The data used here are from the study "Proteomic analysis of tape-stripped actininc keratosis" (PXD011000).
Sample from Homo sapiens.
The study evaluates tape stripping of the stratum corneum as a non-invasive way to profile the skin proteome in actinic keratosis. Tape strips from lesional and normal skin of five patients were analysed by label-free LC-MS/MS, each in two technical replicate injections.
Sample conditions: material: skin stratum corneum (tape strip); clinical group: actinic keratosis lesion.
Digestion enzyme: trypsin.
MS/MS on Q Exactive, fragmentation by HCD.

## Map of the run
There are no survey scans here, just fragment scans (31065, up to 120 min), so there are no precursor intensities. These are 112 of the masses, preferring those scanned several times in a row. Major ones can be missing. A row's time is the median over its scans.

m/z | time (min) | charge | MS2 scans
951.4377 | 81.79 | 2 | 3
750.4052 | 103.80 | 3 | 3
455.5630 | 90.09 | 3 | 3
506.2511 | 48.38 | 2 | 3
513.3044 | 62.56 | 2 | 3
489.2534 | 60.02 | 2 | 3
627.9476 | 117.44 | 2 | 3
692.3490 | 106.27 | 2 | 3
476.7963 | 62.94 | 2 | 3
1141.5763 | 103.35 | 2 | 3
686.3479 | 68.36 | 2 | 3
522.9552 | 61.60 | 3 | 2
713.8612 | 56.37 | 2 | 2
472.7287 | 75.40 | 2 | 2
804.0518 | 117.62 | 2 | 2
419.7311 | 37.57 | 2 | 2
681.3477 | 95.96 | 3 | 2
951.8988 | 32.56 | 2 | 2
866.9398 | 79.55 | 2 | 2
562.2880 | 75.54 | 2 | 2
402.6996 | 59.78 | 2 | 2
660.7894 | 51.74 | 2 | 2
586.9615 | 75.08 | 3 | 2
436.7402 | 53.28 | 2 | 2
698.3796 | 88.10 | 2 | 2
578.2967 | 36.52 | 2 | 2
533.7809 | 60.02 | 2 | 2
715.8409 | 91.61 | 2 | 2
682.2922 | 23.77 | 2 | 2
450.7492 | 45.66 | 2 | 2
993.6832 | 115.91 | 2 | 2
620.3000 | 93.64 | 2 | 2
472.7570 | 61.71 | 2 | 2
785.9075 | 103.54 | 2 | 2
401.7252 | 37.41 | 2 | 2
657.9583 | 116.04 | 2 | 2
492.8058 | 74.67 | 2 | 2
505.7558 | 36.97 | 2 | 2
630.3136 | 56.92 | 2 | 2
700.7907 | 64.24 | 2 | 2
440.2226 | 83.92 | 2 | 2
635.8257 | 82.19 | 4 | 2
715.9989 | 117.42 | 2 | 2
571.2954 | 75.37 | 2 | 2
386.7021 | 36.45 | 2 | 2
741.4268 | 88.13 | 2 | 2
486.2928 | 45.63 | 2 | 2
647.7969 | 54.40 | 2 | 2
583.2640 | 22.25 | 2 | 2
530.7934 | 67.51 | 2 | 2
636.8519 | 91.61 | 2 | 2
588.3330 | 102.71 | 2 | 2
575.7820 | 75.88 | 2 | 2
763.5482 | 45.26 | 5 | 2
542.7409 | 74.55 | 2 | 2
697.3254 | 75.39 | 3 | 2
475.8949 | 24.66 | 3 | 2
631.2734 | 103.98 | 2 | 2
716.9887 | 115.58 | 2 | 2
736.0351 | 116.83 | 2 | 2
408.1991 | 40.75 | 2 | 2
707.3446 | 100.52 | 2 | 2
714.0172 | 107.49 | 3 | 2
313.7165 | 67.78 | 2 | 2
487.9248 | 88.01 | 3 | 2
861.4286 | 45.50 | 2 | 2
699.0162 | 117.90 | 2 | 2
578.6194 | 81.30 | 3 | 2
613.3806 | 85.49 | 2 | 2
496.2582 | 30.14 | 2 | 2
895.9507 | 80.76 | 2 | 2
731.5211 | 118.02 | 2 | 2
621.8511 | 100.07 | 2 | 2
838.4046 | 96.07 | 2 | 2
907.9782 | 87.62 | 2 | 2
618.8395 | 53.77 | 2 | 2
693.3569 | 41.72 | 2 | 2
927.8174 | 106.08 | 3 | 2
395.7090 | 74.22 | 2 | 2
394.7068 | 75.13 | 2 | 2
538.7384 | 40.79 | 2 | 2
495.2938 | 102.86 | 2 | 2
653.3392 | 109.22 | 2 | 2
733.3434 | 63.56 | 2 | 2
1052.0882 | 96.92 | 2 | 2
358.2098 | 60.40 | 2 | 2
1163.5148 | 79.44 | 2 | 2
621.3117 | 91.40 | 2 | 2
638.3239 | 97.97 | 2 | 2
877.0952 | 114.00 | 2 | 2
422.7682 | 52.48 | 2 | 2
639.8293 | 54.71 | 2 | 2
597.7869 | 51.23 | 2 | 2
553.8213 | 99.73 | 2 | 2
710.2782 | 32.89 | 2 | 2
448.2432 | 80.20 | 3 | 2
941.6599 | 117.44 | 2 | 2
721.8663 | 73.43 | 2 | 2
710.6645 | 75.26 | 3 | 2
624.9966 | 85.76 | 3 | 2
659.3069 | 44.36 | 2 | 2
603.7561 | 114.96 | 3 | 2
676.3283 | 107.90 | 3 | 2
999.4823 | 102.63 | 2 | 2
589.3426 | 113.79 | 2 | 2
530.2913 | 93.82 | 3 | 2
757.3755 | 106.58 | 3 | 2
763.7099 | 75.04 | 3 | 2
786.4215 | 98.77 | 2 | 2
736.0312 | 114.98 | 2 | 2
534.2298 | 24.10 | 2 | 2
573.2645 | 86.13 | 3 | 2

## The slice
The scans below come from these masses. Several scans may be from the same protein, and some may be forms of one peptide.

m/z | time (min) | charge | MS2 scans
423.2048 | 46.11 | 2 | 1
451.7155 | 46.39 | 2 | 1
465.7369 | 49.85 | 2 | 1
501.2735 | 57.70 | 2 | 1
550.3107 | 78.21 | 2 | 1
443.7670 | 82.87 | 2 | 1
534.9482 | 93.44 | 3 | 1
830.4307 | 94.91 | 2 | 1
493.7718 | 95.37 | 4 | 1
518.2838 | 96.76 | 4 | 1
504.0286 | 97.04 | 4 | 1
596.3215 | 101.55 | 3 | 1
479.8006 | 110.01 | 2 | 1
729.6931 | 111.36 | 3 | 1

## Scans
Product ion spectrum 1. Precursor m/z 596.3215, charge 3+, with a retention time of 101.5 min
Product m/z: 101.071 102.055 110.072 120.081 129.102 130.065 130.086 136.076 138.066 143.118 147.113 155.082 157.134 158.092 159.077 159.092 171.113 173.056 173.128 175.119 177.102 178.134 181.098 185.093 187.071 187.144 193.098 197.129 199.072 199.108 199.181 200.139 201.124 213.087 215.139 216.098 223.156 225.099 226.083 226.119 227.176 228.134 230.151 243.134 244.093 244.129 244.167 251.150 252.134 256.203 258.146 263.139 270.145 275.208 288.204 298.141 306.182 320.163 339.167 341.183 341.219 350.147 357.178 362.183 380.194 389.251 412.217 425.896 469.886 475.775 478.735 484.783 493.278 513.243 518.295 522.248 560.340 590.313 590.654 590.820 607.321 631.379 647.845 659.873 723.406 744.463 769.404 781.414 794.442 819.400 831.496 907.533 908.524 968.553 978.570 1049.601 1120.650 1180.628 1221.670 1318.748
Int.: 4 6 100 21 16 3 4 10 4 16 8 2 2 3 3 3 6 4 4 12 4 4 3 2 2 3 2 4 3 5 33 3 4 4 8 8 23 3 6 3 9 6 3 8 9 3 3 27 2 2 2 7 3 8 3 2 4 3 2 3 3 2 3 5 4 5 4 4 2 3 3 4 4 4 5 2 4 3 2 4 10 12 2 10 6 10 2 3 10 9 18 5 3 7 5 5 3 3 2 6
Putative peptide: HLEINPDHSIIETLR, 99%
Annotated peaks: 102.06 (immonium E), 110.07 (immonium H), 158.09 (y_1-NH3), 173.13 (int. SI-CO), 175.12 (y_1), 185.09 (int. PD-CO), 187.14 (int. TL-CO), 197.13 (int. TL-H2O), 199.18 (int. II-CO), 200.14 (int. IN-CO), 201.12 (int. SI), 213.09 (int. PD), 215.14 (int. TL), 223.16 (a_2), 225.10 (int. HS), 227.18 (int. II), 228.13 (int. IN), 243.13 (int. LE), 251.15 (b_2), 288.20 (y_2), 339.17 (int. EIN-H2O), 350.15 (int. PDH), 357.18 (int. EIN), 362.18 (b_3-H2O), 380.19 (b_3), 389.25 (y_3), 475.78 (y_8-H2O 2+), 478.74 (b_8 2+), 484.78 (y_8 2+), 493.28 (b_4), 513.24 (b_9-H2O 2+), 518.30 (y_4), 522.25 (b_9 2+), 590.31 (prec-H2O 3+), 590.82 (y_10 2+), 607.32 (b_5), 631.38 (y_5), 647.85 (y_11 2+), 744.46 (y_6), 819.40 (b_7), 831.50 (y_7), 968.55 (y_8), 1180.63 (y_10)

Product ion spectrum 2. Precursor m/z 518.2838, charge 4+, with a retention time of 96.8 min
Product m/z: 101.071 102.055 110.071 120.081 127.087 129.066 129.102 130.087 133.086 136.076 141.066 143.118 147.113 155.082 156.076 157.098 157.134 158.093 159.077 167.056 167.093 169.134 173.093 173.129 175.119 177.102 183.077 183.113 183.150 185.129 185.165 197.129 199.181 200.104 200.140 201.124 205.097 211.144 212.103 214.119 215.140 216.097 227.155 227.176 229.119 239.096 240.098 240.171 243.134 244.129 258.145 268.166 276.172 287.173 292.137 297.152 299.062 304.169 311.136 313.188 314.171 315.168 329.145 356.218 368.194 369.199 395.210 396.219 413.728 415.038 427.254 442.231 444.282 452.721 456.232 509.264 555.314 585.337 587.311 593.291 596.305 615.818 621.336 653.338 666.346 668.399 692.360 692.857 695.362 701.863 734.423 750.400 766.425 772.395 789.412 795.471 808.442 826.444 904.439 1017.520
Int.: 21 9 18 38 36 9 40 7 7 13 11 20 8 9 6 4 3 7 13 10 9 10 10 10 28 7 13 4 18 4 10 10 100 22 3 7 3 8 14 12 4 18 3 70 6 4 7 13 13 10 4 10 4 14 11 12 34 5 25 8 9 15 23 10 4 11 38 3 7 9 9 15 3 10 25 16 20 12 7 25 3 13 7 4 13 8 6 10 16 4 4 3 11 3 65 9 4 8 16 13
Putative peptide: LLEAQIATGGVIDPVHSH[+57.0215]R, 90%
Annotated peaks: 101.07 (immonium Q), 102.06 (immonium E), 110.07 (immonium H), 129.10 (int. GV-CO), 141.07 (int. TG-H2O), 155.08 (int. AT-H2O), 157.10 (int. GV), 157.13 (int. IA-CO), 158.09 (y_1-NH3), 159.08 (int. TG), 169.13 (int. PV-CO), 173.09 (int. AT), 175.12 (y_1), 185.13 (int. IA), 197.13 (int. PV), 199.18 (a_2), 200.10 (int. AQ), 201.12 (int. ID-CO), 214.12 (int. GGV), 215.14 (int. LE-CO), 216.10 (int. TGG), 227.18 (b_2), 229.12 (int. ID), 243.13 (int. LE), 297.15 (y_4 2+), 311.14 (int. EAQ-H2O), 313.19 (int. AQI), 314.17 (int. LEA), 315.17 (int. TGGV), 329.15 (int. EAQ), 356.22 (b_3), 369.20 (y_2), 395.21 (y_6 2+), 427.25 (b_4), 442.23 (int. LEAQ), 452.72 (y_7 2+), 456.23 (y_3), 509.26 (y_8 2+), 555.31 (b_5), 587.31 (y_10 2+), 593.29 (y_4), 615.82 (y_11 2+), 666.35 (y_12 2+), 668.40 (b_6), 692.36 (y_5), 692.86 (y_13-H2O 2+), 701.86 (y_13 2+), 789.41 (y_6), 904.44 (y_7), 1017.52 (y_8)

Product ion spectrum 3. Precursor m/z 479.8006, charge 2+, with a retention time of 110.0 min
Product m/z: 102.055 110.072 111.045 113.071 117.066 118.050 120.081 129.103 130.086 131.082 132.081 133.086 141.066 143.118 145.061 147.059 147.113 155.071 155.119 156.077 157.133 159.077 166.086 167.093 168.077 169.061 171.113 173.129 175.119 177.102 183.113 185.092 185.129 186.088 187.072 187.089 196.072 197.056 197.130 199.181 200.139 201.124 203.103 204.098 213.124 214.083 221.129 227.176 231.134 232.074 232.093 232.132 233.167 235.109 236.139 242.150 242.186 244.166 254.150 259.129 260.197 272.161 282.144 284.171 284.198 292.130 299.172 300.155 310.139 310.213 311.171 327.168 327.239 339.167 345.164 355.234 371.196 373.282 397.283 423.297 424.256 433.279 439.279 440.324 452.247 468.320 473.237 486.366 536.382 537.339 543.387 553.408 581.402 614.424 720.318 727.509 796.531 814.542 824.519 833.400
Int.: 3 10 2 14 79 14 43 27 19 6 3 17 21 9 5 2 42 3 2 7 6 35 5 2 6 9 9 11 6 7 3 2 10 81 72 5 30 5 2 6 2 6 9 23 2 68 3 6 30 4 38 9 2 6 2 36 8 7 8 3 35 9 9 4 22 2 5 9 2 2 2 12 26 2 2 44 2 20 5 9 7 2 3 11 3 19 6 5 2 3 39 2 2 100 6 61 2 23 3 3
Putative peptide: [+57.0215]-SSIAGLLLK, 85%; alternatively something else, 15%
Annotated peaks: 117.07 (a_1), 129.10 (y_1-H2O), 130.09 (y_1-NH3), 143.12 (int. GL-CO), 145.06 (b_1), 147.11 (y_1), 157.13 (int. IA-CO), 171.11 (int. GL), 173.13 (int. SI-CO), 183.11 (int. SI-H2O), 185.13 (int. IA), 199.18 (int. LL-CO), 201.12 (int. SI), 204.10 (a_2), 214.08 (b_2-H2O), 227.18 (int. LL), 232.09 (b_2), 242.15 (int. IAG), 242.19 (y_2-H2O), 254.15 (int. SIA-H2O), 260.20 (y_2), 272.16 (int. SIA), 284.20 (int. GLL), 327.17 (b_3-H2O), 355.23 (int. IAGL), 373.28 (y_3), 397.28 (int. GLLL), 473.24 (b_5), 486.37 (y_4), 543.39 (y_5), 614.42 (y_6), 727.51 (y_7), 796.53 (y_8-H2O), 814.54 (y_8)

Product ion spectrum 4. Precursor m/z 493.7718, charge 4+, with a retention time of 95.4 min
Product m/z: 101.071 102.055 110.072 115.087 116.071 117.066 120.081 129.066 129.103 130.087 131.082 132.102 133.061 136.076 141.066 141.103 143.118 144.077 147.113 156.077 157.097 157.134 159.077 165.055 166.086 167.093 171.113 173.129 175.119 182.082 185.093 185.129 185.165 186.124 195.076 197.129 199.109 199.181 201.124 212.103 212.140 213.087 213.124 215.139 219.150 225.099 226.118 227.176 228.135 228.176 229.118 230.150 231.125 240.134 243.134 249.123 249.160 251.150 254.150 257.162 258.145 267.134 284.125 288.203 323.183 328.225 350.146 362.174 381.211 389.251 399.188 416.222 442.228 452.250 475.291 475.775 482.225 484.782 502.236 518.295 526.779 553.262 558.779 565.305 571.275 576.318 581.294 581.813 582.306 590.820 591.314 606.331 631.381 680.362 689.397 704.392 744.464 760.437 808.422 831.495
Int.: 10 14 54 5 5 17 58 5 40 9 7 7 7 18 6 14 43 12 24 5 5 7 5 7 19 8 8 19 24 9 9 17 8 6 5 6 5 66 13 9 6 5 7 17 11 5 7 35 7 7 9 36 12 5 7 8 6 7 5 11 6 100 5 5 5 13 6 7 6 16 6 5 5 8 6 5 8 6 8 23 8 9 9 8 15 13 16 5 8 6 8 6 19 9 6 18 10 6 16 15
Compared with scan 1, the neutral mass is about 185.12 Da heavier. Shared peaks include scan 1's y_2, y_3, y_4, y_5, y_6, y_7, y_8 2+ and y_10 2+. Moved by the same mass: scan 1's b_3 to 565.31 (b_4 here).
Putative peptide: KH[+57.0215]LEINPDHSIIETLR, 65%; alternatively [+57.0215]-KHLEINPDHSIIETLR, 5%; alternatively something else, 30%
Same sequence; the site is what is uncertain.
Annotated peaks, assuming the first: 102.06 (immonium E), 110.07 (immonium H), 175.12 (y_1), 186.12 (y_3-H2O 2+), 288.20 (y_2), 323.18 (b_2), 389.25 (y_3), 475.78 (y_8-H2O 2+), 484.78 (y_8 2+), 518.30 (y_4), 565.31 (b_4), 581.81 (y_10-H2O 2+), 582.31 (y_10-NH3 2+), 590.82 (y_10 2+), 631.38 (y_5), 744.46 (y_6), 831.50 (y_7)

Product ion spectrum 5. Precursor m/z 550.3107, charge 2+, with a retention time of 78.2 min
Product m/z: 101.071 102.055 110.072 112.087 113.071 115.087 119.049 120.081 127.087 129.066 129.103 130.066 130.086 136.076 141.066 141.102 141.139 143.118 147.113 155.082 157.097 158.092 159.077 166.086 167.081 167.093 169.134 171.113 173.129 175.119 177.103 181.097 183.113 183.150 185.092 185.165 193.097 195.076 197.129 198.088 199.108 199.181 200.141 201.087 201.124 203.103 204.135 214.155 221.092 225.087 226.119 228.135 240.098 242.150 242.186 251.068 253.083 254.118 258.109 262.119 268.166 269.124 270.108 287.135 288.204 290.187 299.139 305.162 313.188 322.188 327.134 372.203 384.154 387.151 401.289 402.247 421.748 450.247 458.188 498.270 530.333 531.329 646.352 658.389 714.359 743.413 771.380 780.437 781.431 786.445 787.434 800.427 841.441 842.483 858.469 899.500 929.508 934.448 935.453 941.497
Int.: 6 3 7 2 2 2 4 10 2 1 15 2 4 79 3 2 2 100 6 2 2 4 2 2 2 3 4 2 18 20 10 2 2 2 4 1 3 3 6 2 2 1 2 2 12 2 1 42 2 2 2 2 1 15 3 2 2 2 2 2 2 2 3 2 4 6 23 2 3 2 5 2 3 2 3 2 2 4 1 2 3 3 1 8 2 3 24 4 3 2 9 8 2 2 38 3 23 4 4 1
Putative peptide: [+57.0215]-LAAEQELIR, 80%; alternatively something else, 20%
Annotated peaks: 101.07 (immonium Q), 102.06 (immonium E), 112.09 (immonium R-NH3), 143.12 (a_1), 158.09 (y_1-NH3), 171.11 (b_1), 175.12 (y_1), 201.09 (int. AE), 214.16 (a_2), 240.10 (int. EQ-H2O), 242.15 (b_2), 258.11 (int. EQ), 288.20 (y_2), 313.19 (b_3), 387.15 (int. EQE), 401.29 (y_3), 458.19 (int. AEQE), 530.33 (y_4), 658.39 (y_5), 787.43 (y_6), 841.44 (y_7-NH3), 858.47 (y_7), 929.51 (y_8)

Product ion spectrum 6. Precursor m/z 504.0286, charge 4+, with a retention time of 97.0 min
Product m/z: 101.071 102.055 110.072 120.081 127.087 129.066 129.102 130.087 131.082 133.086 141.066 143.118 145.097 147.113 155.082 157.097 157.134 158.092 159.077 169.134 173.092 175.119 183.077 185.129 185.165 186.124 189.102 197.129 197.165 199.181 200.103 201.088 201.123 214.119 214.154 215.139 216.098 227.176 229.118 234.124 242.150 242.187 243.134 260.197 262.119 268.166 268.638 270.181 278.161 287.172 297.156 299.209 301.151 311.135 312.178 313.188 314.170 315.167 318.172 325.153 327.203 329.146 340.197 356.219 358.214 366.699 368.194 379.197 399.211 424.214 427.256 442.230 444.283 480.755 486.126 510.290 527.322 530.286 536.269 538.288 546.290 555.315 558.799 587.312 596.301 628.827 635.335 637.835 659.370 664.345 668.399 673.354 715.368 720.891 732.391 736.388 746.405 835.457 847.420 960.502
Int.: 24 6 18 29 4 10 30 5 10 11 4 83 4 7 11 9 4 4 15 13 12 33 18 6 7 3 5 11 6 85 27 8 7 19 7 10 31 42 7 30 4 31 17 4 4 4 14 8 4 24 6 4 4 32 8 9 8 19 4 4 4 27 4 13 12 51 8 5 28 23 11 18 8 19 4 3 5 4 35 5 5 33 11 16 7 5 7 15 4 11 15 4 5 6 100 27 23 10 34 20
Against scan 2, this peptide measures about 57.02 Da lighter. The peaks in common include scan 2's b_2, b_3, b_4, b_5, b_6 and y_1. Shifted by that mass, divided by the ion's charge: scan 2's y_2 to 312.18, y_3 to 399.21, y_4 to 536.27, y_4 2+ to 268.64, y_5 to 635.34.
Putative peptide: LLEAQIATGGVIDPVHSHR, 99%
Annotated peaks: 101.07 (immonium Q), 102.06 (immonium E), 110.07 (immonium H), 129.10 (int. GV-CO), 131.08 (int. TG-CO), 141.07 (int. TG-H2O), 145.10 (int. AT-CO), 155.08 (int. AT-H2O), 157.10 (int. GV), 157.13 (int. IA-CO), 158.09 (y_1-NH3), 159.08 (int. TG), 169.13 (int. PV-CO), 173.09 (int. AT), 175.12 (y_1), 183.08 (int. EA-H2O), 185.13 (int. IA), 197.13 (int. PV), 199.18 (a_2), 200.10 (int. AQ), 201.09 (int. EA), 201.12 (int. ID-CO), 214.12 (int. GGV), 214.15 (int. QI-CO), 215.14 (int. LE-CO), 216.10 (int. TGG), 227.18 (b_2), 229.12 (int. ID), 242.15 (int. QI), 243.13 (int. LE), 268.64 (y_4 2+), 270.18 (int. GVI), 311.14 (int. EAQ-H2O), 312.18 (y_2), 313.19 (int. AQI), 314.17 (int. LEA), 315.17 (int. TGGV), 318.17 (y_5 2+), 327.20 (int. GGVI), 329.15 (int. EAQ), 356.22 (b_3), 366.70 (y_6 2+), 399.21 (y_3), 424.21 (y_7 2+), 427.26 (b_4), 442.23 (int. LEAQ), 480.76 (y_8 2+), 527.32 (a_5), 530.29 (y_9 2+), 536.27 (y_4), 538.29 (b_5-NH3), 555.32 (b_5), 558.80 (y_10 2+), 587.31 (y_11 2+), 628.83 (y_12-H2O 2+), 635.34 (y_5), 637.84 (y_12 2+), 664.35 (y_13-H2O 2+), 668.40 (b_6), 673.35 (y_13 2+), 715.37 (y_6-NH3), 720.89 (y_14-H2O 2+), 732.39 (y_6), 847.42 (y_7), 960.50 (y_8)

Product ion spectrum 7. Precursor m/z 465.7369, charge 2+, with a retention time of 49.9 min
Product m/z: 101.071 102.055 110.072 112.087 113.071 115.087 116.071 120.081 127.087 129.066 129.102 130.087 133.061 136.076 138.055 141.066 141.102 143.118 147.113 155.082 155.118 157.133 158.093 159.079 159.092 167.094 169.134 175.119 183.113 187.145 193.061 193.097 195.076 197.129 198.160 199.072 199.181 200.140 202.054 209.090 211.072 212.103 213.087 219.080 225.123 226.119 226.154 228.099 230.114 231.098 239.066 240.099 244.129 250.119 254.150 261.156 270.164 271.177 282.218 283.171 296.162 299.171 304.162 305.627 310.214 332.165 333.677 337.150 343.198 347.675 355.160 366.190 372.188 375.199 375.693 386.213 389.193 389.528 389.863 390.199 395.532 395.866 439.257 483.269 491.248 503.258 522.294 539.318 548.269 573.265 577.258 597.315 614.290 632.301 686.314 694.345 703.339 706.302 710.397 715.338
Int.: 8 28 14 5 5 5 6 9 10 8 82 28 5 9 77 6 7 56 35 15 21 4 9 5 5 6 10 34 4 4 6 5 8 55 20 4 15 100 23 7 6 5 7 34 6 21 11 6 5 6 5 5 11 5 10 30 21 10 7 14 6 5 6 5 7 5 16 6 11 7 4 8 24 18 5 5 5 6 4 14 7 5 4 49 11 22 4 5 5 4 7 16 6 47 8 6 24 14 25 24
Putative peptide: QVAEE[+57.0215]AAR, 55%; alternatively something else, 45%
Annotated peaks: 101.07 (a_1), 102.06 (immonium E), 112.09 (immonium R-NH3), 158.09 (y_1-NH3), 175.12 (y_1), 200.14 (a_2), 271.18 (a_3), 299.17 (b_3), 503.26 (y_4), 632.30 (y_5), 686.31 (y_6-NH3), 703.34 (y_6)

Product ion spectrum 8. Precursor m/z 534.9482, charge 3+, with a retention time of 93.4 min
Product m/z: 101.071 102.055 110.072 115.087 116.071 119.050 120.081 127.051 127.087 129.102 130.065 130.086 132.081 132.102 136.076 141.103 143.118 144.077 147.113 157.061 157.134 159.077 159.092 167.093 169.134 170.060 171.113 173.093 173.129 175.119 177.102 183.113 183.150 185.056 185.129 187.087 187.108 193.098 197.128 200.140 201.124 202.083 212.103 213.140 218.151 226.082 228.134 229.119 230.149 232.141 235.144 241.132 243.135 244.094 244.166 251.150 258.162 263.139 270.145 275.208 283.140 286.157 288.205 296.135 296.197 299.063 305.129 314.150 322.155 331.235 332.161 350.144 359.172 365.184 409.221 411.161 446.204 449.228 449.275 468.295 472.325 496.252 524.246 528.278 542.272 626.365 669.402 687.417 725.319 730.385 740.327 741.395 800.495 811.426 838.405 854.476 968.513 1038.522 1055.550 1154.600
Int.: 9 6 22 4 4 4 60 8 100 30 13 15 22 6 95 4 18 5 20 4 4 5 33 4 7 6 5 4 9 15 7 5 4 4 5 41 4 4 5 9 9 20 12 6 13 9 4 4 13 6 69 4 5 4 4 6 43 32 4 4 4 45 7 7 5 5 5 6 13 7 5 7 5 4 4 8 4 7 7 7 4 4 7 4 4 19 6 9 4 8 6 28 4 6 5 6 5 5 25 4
Putative peptide: VWYVSNIDGTHIAK, 99%
Annotated peaks: 110.07 (immonium H), 129.10 (y_1-H2O), 130.09 (y_1-NH3), 136.08 (immonium Y), 147.11 (y_1), 159.09 (immonium W), 200.14 (y_2-H2O), 201.12 (y_2-NH3), 218.15 (y_2), 258.16 (a_2), 286.16 (b_2), 296.14 (int. GTH), 331.24 (y_3), 409.22 (int. GTHI), 411.16 (int. DGTH), 468.30 (y_4), 528.28 (y_10 2+), 626.37 (y_6), 741.40 (y_7), 854.48 (y_8), 968.51 (y_9), 1038.52 (y_10-NH3), 1055.55 (y_10)

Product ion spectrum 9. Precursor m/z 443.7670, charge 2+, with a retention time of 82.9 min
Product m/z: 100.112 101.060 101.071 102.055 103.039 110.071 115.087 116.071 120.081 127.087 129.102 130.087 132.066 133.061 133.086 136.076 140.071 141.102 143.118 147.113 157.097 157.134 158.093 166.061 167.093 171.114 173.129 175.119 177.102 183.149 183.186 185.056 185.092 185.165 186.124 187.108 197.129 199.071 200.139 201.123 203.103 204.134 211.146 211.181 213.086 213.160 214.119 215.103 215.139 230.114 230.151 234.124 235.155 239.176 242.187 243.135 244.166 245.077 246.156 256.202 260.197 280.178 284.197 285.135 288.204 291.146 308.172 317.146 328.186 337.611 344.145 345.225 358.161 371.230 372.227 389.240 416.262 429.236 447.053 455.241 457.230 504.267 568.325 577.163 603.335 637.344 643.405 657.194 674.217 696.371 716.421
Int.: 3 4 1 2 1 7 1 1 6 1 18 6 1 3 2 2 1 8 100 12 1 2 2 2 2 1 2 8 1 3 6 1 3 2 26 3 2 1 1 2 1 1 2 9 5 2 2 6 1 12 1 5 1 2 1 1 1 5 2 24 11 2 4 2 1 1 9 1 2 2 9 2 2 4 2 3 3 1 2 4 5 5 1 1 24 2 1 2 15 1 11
Putative peptide: [+57.0215]-IIVDELK, 90%
Annotated peaks: 102.06 (immonium E), 129.10 (y_1-H2O), 130.09 (y_1-NH3), 143.12 (a_1), 147.11 (y_1), 171.11 (b_1), 185.17 (int. IV-CO), 187.11 (int. VD-CO), 213.16 (int. IV), 215.10 (int. VD), 215.14 (int. EL-CO), 242.19 (y_2-H2O), 243.14 (int. EL), 245.08 (int. DE), 256.20 (a_2), 260.20 (y_2), 284.20 (b_2), 328.19 (int. IVD), 344.15 (int. VDE), 358.16 (int. DEL), 371.23 (y_3-H2O), 389.24 (y_3), 457.23 (int. IVDE), 504.27 (y_4), 603.34 (y_5), 716.42 (y_6)

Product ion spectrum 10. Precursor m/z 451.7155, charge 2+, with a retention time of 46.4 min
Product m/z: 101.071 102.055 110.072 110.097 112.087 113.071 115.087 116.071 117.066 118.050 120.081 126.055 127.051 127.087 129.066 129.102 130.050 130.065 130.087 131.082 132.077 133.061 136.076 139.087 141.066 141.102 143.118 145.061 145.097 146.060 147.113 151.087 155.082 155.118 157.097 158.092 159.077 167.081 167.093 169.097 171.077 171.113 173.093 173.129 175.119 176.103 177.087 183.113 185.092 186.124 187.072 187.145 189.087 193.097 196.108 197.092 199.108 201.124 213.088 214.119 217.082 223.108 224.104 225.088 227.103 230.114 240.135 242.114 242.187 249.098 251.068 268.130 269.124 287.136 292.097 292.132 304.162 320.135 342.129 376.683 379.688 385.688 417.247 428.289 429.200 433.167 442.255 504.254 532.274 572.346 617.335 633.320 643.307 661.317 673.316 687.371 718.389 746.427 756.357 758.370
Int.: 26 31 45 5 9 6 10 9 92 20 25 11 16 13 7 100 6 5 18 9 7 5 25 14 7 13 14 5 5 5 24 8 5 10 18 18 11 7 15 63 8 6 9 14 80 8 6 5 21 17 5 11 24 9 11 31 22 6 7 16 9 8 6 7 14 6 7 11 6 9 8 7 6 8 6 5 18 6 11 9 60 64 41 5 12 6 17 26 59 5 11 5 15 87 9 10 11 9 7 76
Putative peptide: [+57.0215]-SPEDLER, 90%
Annotated peaks: 102.06 (immonium E), 112.09 (immonium R-NH3), 117.07 (a_1), 145.06 (b_1), 158.09 (y_1-NH3), 175.12 (y_1), 214.12 (a_2), 224.10 (b_2-H2O), 242.11 (b_2), 287.14 (y_2-NH3), 304.16 (y_2), 342.13 (int. PED), 379.69 (y_6 2+), 417.25 (y_3), 532.27 (y_4), 643.31 (y_5-H2O), 661.32 (y_5), 758.37 (y_6)

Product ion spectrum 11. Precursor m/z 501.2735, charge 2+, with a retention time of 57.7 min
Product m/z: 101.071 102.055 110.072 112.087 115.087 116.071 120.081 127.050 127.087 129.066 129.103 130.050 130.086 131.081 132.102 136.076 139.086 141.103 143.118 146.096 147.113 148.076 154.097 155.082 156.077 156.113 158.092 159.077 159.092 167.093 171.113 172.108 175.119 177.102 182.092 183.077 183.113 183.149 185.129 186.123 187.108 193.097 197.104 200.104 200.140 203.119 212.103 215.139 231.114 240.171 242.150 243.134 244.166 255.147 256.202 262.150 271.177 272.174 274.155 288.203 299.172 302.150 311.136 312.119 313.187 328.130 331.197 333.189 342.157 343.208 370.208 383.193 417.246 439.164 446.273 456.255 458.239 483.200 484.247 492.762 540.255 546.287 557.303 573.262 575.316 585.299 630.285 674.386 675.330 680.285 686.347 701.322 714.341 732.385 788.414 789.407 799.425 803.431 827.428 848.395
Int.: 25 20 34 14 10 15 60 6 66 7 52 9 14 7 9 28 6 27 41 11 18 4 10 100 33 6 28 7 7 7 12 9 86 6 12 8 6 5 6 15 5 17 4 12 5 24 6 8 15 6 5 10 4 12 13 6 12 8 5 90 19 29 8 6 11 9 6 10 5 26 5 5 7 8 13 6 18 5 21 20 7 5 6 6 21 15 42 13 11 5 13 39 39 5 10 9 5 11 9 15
Putative peptide: [+57.0215]-RIEEEIR, 60%; alternatively [+57.0215]-RLEEELR, 25%
The I/L forms fit the peaks equally well.
Annotated peaks, assuming the first: 102.06 (immonium E), 112.09 (immonium R-NH3), 158.09 (y_1-NH3), 175.12 (y_1), 271.18 (y_2-NH3), 288.20 (y_2), 417.25 (y_3), 456.26 (b_3), 492.76 (prec-NH3 2+), 546.29 (y_4), 557.30 (a_4), 585.30 (b_4), 675.33 (y_5), 686.35 (a_5), 714.34 (b_5), 788.41 (y_6), 799.43 (a_6), 827.43 (b_6)

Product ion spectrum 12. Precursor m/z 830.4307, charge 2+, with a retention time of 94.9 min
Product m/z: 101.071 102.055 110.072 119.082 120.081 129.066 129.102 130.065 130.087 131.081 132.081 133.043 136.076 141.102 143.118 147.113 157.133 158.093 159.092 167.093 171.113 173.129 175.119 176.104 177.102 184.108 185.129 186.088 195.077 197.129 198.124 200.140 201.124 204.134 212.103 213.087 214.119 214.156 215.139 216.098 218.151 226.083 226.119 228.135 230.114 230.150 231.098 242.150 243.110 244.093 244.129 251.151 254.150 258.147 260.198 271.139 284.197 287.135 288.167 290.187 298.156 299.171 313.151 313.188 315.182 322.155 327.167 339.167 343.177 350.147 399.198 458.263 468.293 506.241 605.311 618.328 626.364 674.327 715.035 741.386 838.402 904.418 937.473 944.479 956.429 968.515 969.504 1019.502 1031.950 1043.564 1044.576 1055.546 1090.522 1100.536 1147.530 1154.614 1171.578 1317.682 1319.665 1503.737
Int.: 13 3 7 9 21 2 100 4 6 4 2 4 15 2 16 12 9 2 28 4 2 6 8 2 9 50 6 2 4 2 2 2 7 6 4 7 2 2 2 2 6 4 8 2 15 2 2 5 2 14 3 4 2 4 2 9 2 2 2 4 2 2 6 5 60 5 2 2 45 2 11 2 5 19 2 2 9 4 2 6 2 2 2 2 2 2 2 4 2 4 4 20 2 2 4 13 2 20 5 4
Relative to scan 8, the neutral mass is about 57.02 Da heavier. Shared peaks include that scan's y_1, y_2, y_4, y_6, y_7, y_9 and y_10. Moved by the same mass: that scan's b_2 to 343.18.
Putative peptide: [+57.0215]-VWYVSNIDGTHIAK, 70%; alternatively something else, 30%
Annotated peaks: 110.07 (immonium H), 129.10 (a_1), 130.09 (y_1-NH3), 136.08 (immonium Y), 147.11 (y_1), 157.13 (int. IA-CO), 159.09 (immonium W), 185.13 (int. IA), 200.14 (y_2-H2O), 201.12 (y_2-NH3), 218.15 (y_2), 228.14 (int. NI), 251.15 (int. HI), 315.18 (a_2), 322.16 (int. WY-CO), 343.18 (b_2), 350.15 (int. WY), 468.29 (y_4), 506.24 (b_3), 605.31 (b_4), 626.36 (y_6), 674.33 (b_5-H2O), 741.39 (y_7), 968.52 (y_9), 1055.55 (y_10), 1154.61 (y_11), 1317.68 (y_12)

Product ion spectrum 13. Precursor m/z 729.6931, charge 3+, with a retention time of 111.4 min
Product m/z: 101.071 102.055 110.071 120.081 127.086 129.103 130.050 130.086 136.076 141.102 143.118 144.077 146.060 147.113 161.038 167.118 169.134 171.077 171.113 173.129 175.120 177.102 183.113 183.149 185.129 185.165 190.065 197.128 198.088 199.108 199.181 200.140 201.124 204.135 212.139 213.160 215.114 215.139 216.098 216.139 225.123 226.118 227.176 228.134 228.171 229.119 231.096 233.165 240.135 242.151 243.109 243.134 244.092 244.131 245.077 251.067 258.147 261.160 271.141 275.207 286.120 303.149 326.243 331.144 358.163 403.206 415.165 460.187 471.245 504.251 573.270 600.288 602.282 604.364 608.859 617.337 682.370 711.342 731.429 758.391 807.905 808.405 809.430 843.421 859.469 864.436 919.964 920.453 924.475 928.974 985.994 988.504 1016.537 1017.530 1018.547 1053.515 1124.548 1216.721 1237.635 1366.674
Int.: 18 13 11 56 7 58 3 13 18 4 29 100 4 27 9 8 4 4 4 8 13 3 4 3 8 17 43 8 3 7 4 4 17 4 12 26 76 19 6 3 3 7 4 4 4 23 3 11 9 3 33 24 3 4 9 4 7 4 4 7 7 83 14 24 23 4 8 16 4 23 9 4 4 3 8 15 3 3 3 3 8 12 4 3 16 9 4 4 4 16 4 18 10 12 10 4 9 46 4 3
Putative peptide: [+57.0215]-C[+57.0215]LELFTELAEDKENYKK, 35%; alternatively something else, 65%
Annotated peaks: 102.06 (immonium E), 120.08 (immonium F), 129.10 (y_1-H2O), 130.09 (y_1-NH3), 136.08 (immonium Y), 147.11 (y_1), 190.07 (a_1), 275.21 (y_2), 303.15 (a_2), 331.14 (b_2), 460.19 (b_3), 573.27 (b_4), 807.91 (y_13 2+), 808.41 (y_13 2+ isotope), 864.44 (y_14 2+), 919.96 (y_15-H2O 2+), 920.45 (y_15-NH3 2+), 924.48 (y_7), 928.97 (y_15 2+), 1053.52 (y_8), 1124.55 (y_9), 1237.64 (y_10), 1366.67 (y_11)

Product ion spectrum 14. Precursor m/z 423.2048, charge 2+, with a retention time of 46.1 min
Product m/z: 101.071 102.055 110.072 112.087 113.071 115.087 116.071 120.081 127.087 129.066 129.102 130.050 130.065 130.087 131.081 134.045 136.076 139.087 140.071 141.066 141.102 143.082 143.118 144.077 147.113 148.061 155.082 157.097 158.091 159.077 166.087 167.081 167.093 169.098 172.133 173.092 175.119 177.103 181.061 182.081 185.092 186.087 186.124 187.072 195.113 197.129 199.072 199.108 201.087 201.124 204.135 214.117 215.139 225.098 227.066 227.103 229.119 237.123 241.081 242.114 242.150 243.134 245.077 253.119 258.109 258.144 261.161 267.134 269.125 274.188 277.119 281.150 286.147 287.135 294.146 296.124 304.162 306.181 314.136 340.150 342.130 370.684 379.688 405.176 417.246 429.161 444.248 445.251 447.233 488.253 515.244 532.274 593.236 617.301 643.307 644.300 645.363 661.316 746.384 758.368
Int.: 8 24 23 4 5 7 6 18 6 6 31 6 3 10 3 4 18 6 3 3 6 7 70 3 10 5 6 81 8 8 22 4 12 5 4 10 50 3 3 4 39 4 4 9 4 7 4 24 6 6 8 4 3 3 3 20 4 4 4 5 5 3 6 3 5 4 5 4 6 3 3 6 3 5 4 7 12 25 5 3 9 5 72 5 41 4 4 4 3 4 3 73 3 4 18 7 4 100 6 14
Relative to scan 10, the neutral mass is about 57.02 Da lighter. The peaks in common include that scan's y_1, y_2, y_3, y_4, y_5, y_6 and y_6 2+. Moved by the same mass: that scan's b_2 to 185.09.
Putative peptide: SPEDLER, 99%
Annotated peaks: 102.06 (immonium E), 112.09 (immonium R-NH3), 157.10 (a_2), 158.09 (y_1-NH3), 167.08 (b_2-H2O), 175.12 (y_1), 185.09 (b_2), 199.11 (int. PE-CO), 201.12 (int. DL-CO), 215.14 (int. LE-CO), 227.07 (int. ED-H2O), 227.10 (int. PE), 229.12 (int. DL), 243.13 (int. LE), 245.08 (int. ED), 287.14 (y_2-NH3), 296.12 (b_3-H2O), 304.16 (y_2), 314.14 (b_3), 342.13 (int. PED), 370.68 (y_6-H2O 2+), 379.69 (y_6 2+), 417.25 (y_3), 429.16 (b_4), 515.24 (y_4-NH3), 532.27 (y_4), 643.31 (y_5-H2O), 661.32 (y_5), 758.37 (y_6)

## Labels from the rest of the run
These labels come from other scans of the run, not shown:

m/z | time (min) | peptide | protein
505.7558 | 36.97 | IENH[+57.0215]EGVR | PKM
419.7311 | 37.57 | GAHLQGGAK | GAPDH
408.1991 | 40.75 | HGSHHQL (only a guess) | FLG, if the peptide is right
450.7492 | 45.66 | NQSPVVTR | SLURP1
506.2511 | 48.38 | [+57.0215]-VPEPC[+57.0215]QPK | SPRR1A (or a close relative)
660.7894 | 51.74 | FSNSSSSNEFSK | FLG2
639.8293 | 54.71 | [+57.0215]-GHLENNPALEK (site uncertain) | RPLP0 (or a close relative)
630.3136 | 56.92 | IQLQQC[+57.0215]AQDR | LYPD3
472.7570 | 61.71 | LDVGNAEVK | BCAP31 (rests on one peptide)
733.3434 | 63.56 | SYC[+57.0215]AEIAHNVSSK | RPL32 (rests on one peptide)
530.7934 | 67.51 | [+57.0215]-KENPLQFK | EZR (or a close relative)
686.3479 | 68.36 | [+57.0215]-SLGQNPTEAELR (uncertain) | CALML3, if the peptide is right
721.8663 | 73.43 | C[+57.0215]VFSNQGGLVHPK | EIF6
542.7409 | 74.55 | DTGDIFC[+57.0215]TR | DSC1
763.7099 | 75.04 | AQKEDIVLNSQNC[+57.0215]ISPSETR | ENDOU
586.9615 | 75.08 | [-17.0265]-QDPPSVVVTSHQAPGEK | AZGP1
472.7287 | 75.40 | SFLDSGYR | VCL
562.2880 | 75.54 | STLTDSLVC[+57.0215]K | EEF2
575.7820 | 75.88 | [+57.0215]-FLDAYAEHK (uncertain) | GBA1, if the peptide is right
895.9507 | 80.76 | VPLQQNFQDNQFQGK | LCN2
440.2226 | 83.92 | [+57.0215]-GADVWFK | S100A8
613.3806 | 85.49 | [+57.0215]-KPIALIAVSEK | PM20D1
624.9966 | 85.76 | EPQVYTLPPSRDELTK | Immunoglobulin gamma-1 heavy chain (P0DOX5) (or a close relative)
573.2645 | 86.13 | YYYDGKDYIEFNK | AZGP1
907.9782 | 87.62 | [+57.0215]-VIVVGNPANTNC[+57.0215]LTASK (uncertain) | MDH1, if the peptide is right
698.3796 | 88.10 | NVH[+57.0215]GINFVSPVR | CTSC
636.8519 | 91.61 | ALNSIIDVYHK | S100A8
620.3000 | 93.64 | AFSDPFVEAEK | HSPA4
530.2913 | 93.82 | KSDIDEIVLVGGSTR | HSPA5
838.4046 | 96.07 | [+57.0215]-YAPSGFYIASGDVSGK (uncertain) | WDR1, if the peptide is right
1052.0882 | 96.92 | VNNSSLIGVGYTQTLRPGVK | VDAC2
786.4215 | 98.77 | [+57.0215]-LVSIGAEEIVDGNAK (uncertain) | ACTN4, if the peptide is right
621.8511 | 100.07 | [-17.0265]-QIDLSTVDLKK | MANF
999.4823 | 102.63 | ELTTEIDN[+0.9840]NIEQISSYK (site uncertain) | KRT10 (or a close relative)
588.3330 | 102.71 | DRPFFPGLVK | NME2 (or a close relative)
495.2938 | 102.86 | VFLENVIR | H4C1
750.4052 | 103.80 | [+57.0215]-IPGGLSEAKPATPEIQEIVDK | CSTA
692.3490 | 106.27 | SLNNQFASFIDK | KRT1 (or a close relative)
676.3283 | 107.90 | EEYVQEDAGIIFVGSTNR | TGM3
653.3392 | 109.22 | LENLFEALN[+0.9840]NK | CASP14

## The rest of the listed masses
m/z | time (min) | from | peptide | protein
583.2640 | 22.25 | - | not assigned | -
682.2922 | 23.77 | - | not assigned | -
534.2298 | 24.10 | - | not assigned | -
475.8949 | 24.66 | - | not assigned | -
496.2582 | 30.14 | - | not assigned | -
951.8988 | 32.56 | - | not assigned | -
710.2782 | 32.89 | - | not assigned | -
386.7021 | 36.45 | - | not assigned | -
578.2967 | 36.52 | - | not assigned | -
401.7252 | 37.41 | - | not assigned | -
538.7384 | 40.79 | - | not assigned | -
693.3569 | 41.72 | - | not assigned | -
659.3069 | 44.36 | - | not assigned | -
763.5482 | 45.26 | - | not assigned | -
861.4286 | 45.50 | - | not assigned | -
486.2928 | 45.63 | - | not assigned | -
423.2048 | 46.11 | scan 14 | SPEDLER | GPI (or a close relative)
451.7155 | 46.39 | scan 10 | [+57.0215]-SPEDLER | GPI (or a close relative)
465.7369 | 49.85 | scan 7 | QVAEE[+57.0215]AAR (uncertain) | PLEC, if the peptide is right
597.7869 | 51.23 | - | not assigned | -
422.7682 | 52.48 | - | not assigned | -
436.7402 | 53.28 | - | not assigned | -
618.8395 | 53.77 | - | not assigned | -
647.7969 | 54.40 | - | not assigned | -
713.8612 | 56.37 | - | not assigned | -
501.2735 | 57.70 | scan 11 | [+57.0215]-RIEEEIR (I or L uncertain) | PLEC (or a close relative)
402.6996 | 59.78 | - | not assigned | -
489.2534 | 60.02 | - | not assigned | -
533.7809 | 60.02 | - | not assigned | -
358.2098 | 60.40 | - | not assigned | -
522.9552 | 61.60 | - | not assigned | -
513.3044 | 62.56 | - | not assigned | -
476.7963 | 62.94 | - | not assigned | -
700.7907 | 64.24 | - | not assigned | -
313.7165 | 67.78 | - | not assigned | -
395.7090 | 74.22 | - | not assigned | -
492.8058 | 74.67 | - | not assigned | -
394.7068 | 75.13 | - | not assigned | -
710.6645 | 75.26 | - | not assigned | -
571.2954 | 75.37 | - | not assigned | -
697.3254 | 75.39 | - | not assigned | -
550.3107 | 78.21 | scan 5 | [+57.0215]-LAAEQELIR (uncertain) | PLEC, if the peptide is right
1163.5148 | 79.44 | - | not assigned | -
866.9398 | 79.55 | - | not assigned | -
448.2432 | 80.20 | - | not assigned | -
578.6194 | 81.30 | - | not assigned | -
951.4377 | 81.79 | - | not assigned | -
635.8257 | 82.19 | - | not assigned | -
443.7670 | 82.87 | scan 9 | [+57.0215]-IIVDELK | RACK1
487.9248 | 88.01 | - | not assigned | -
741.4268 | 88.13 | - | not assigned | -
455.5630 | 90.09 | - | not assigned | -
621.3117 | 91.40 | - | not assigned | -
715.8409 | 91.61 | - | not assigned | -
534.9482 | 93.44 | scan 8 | VWYVSNIDGTHIAK | GPI
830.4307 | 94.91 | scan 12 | [+57.0215]-VWYVSNIDGTHIAK (uncertain) | GPI, if the peptide is right
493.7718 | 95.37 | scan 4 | KH[+57.0215]LEINPDHSIIETLR (uncertain) | HSP90AA1, if the peptide is right
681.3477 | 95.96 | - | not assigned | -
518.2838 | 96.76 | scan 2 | LLEAQIATGGVIDPVHSH[+57.0215]R | PLEC (or a close relative)
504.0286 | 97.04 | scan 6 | LLEAQIATGGVIDPVHSHR | PLEC (or a close relative)
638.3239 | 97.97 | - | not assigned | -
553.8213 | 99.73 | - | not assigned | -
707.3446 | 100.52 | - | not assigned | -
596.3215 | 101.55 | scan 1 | HLEINPDHSIIETLR | HSP90AA1
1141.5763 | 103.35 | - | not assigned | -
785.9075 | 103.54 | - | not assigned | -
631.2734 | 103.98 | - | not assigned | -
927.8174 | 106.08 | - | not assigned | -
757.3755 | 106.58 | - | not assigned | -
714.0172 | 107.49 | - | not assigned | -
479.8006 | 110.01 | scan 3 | [+57.0215]-SSIAGLLLK | PLEC
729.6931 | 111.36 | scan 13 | [+57.0215]-C[+57.0215]LELFTELAEDKENYKK (only a guess) | HSP90AA1, if the peptide is right
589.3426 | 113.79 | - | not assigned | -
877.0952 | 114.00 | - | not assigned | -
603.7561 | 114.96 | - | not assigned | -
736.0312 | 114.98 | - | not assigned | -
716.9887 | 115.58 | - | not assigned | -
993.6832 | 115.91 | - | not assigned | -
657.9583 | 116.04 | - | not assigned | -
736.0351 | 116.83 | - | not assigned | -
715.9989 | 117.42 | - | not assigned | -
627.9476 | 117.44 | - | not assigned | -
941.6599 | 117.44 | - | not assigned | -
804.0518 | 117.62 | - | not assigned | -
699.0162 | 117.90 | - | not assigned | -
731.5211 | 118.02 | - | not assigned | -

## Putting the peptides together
- Scans 2, 3, 6 and 11: 3 peptides of Plectin (PLEC, Q15149). These scans cover residues 1586-1592, 2833-2841 and 2942-2960 of its 4684 residues. 2 of the peptides could also come from a close relative. Scans 5 and 7 may belong here too.
- Scans 8, 10 and 14: 2 peptides of Glucose-6-phosphate isomerase (GPI, P06744). These scans cover residues 181-194 and 455-461 of its 558 residues. 1 of the peptides could also come from a close relative. Scan 12 may belong here too.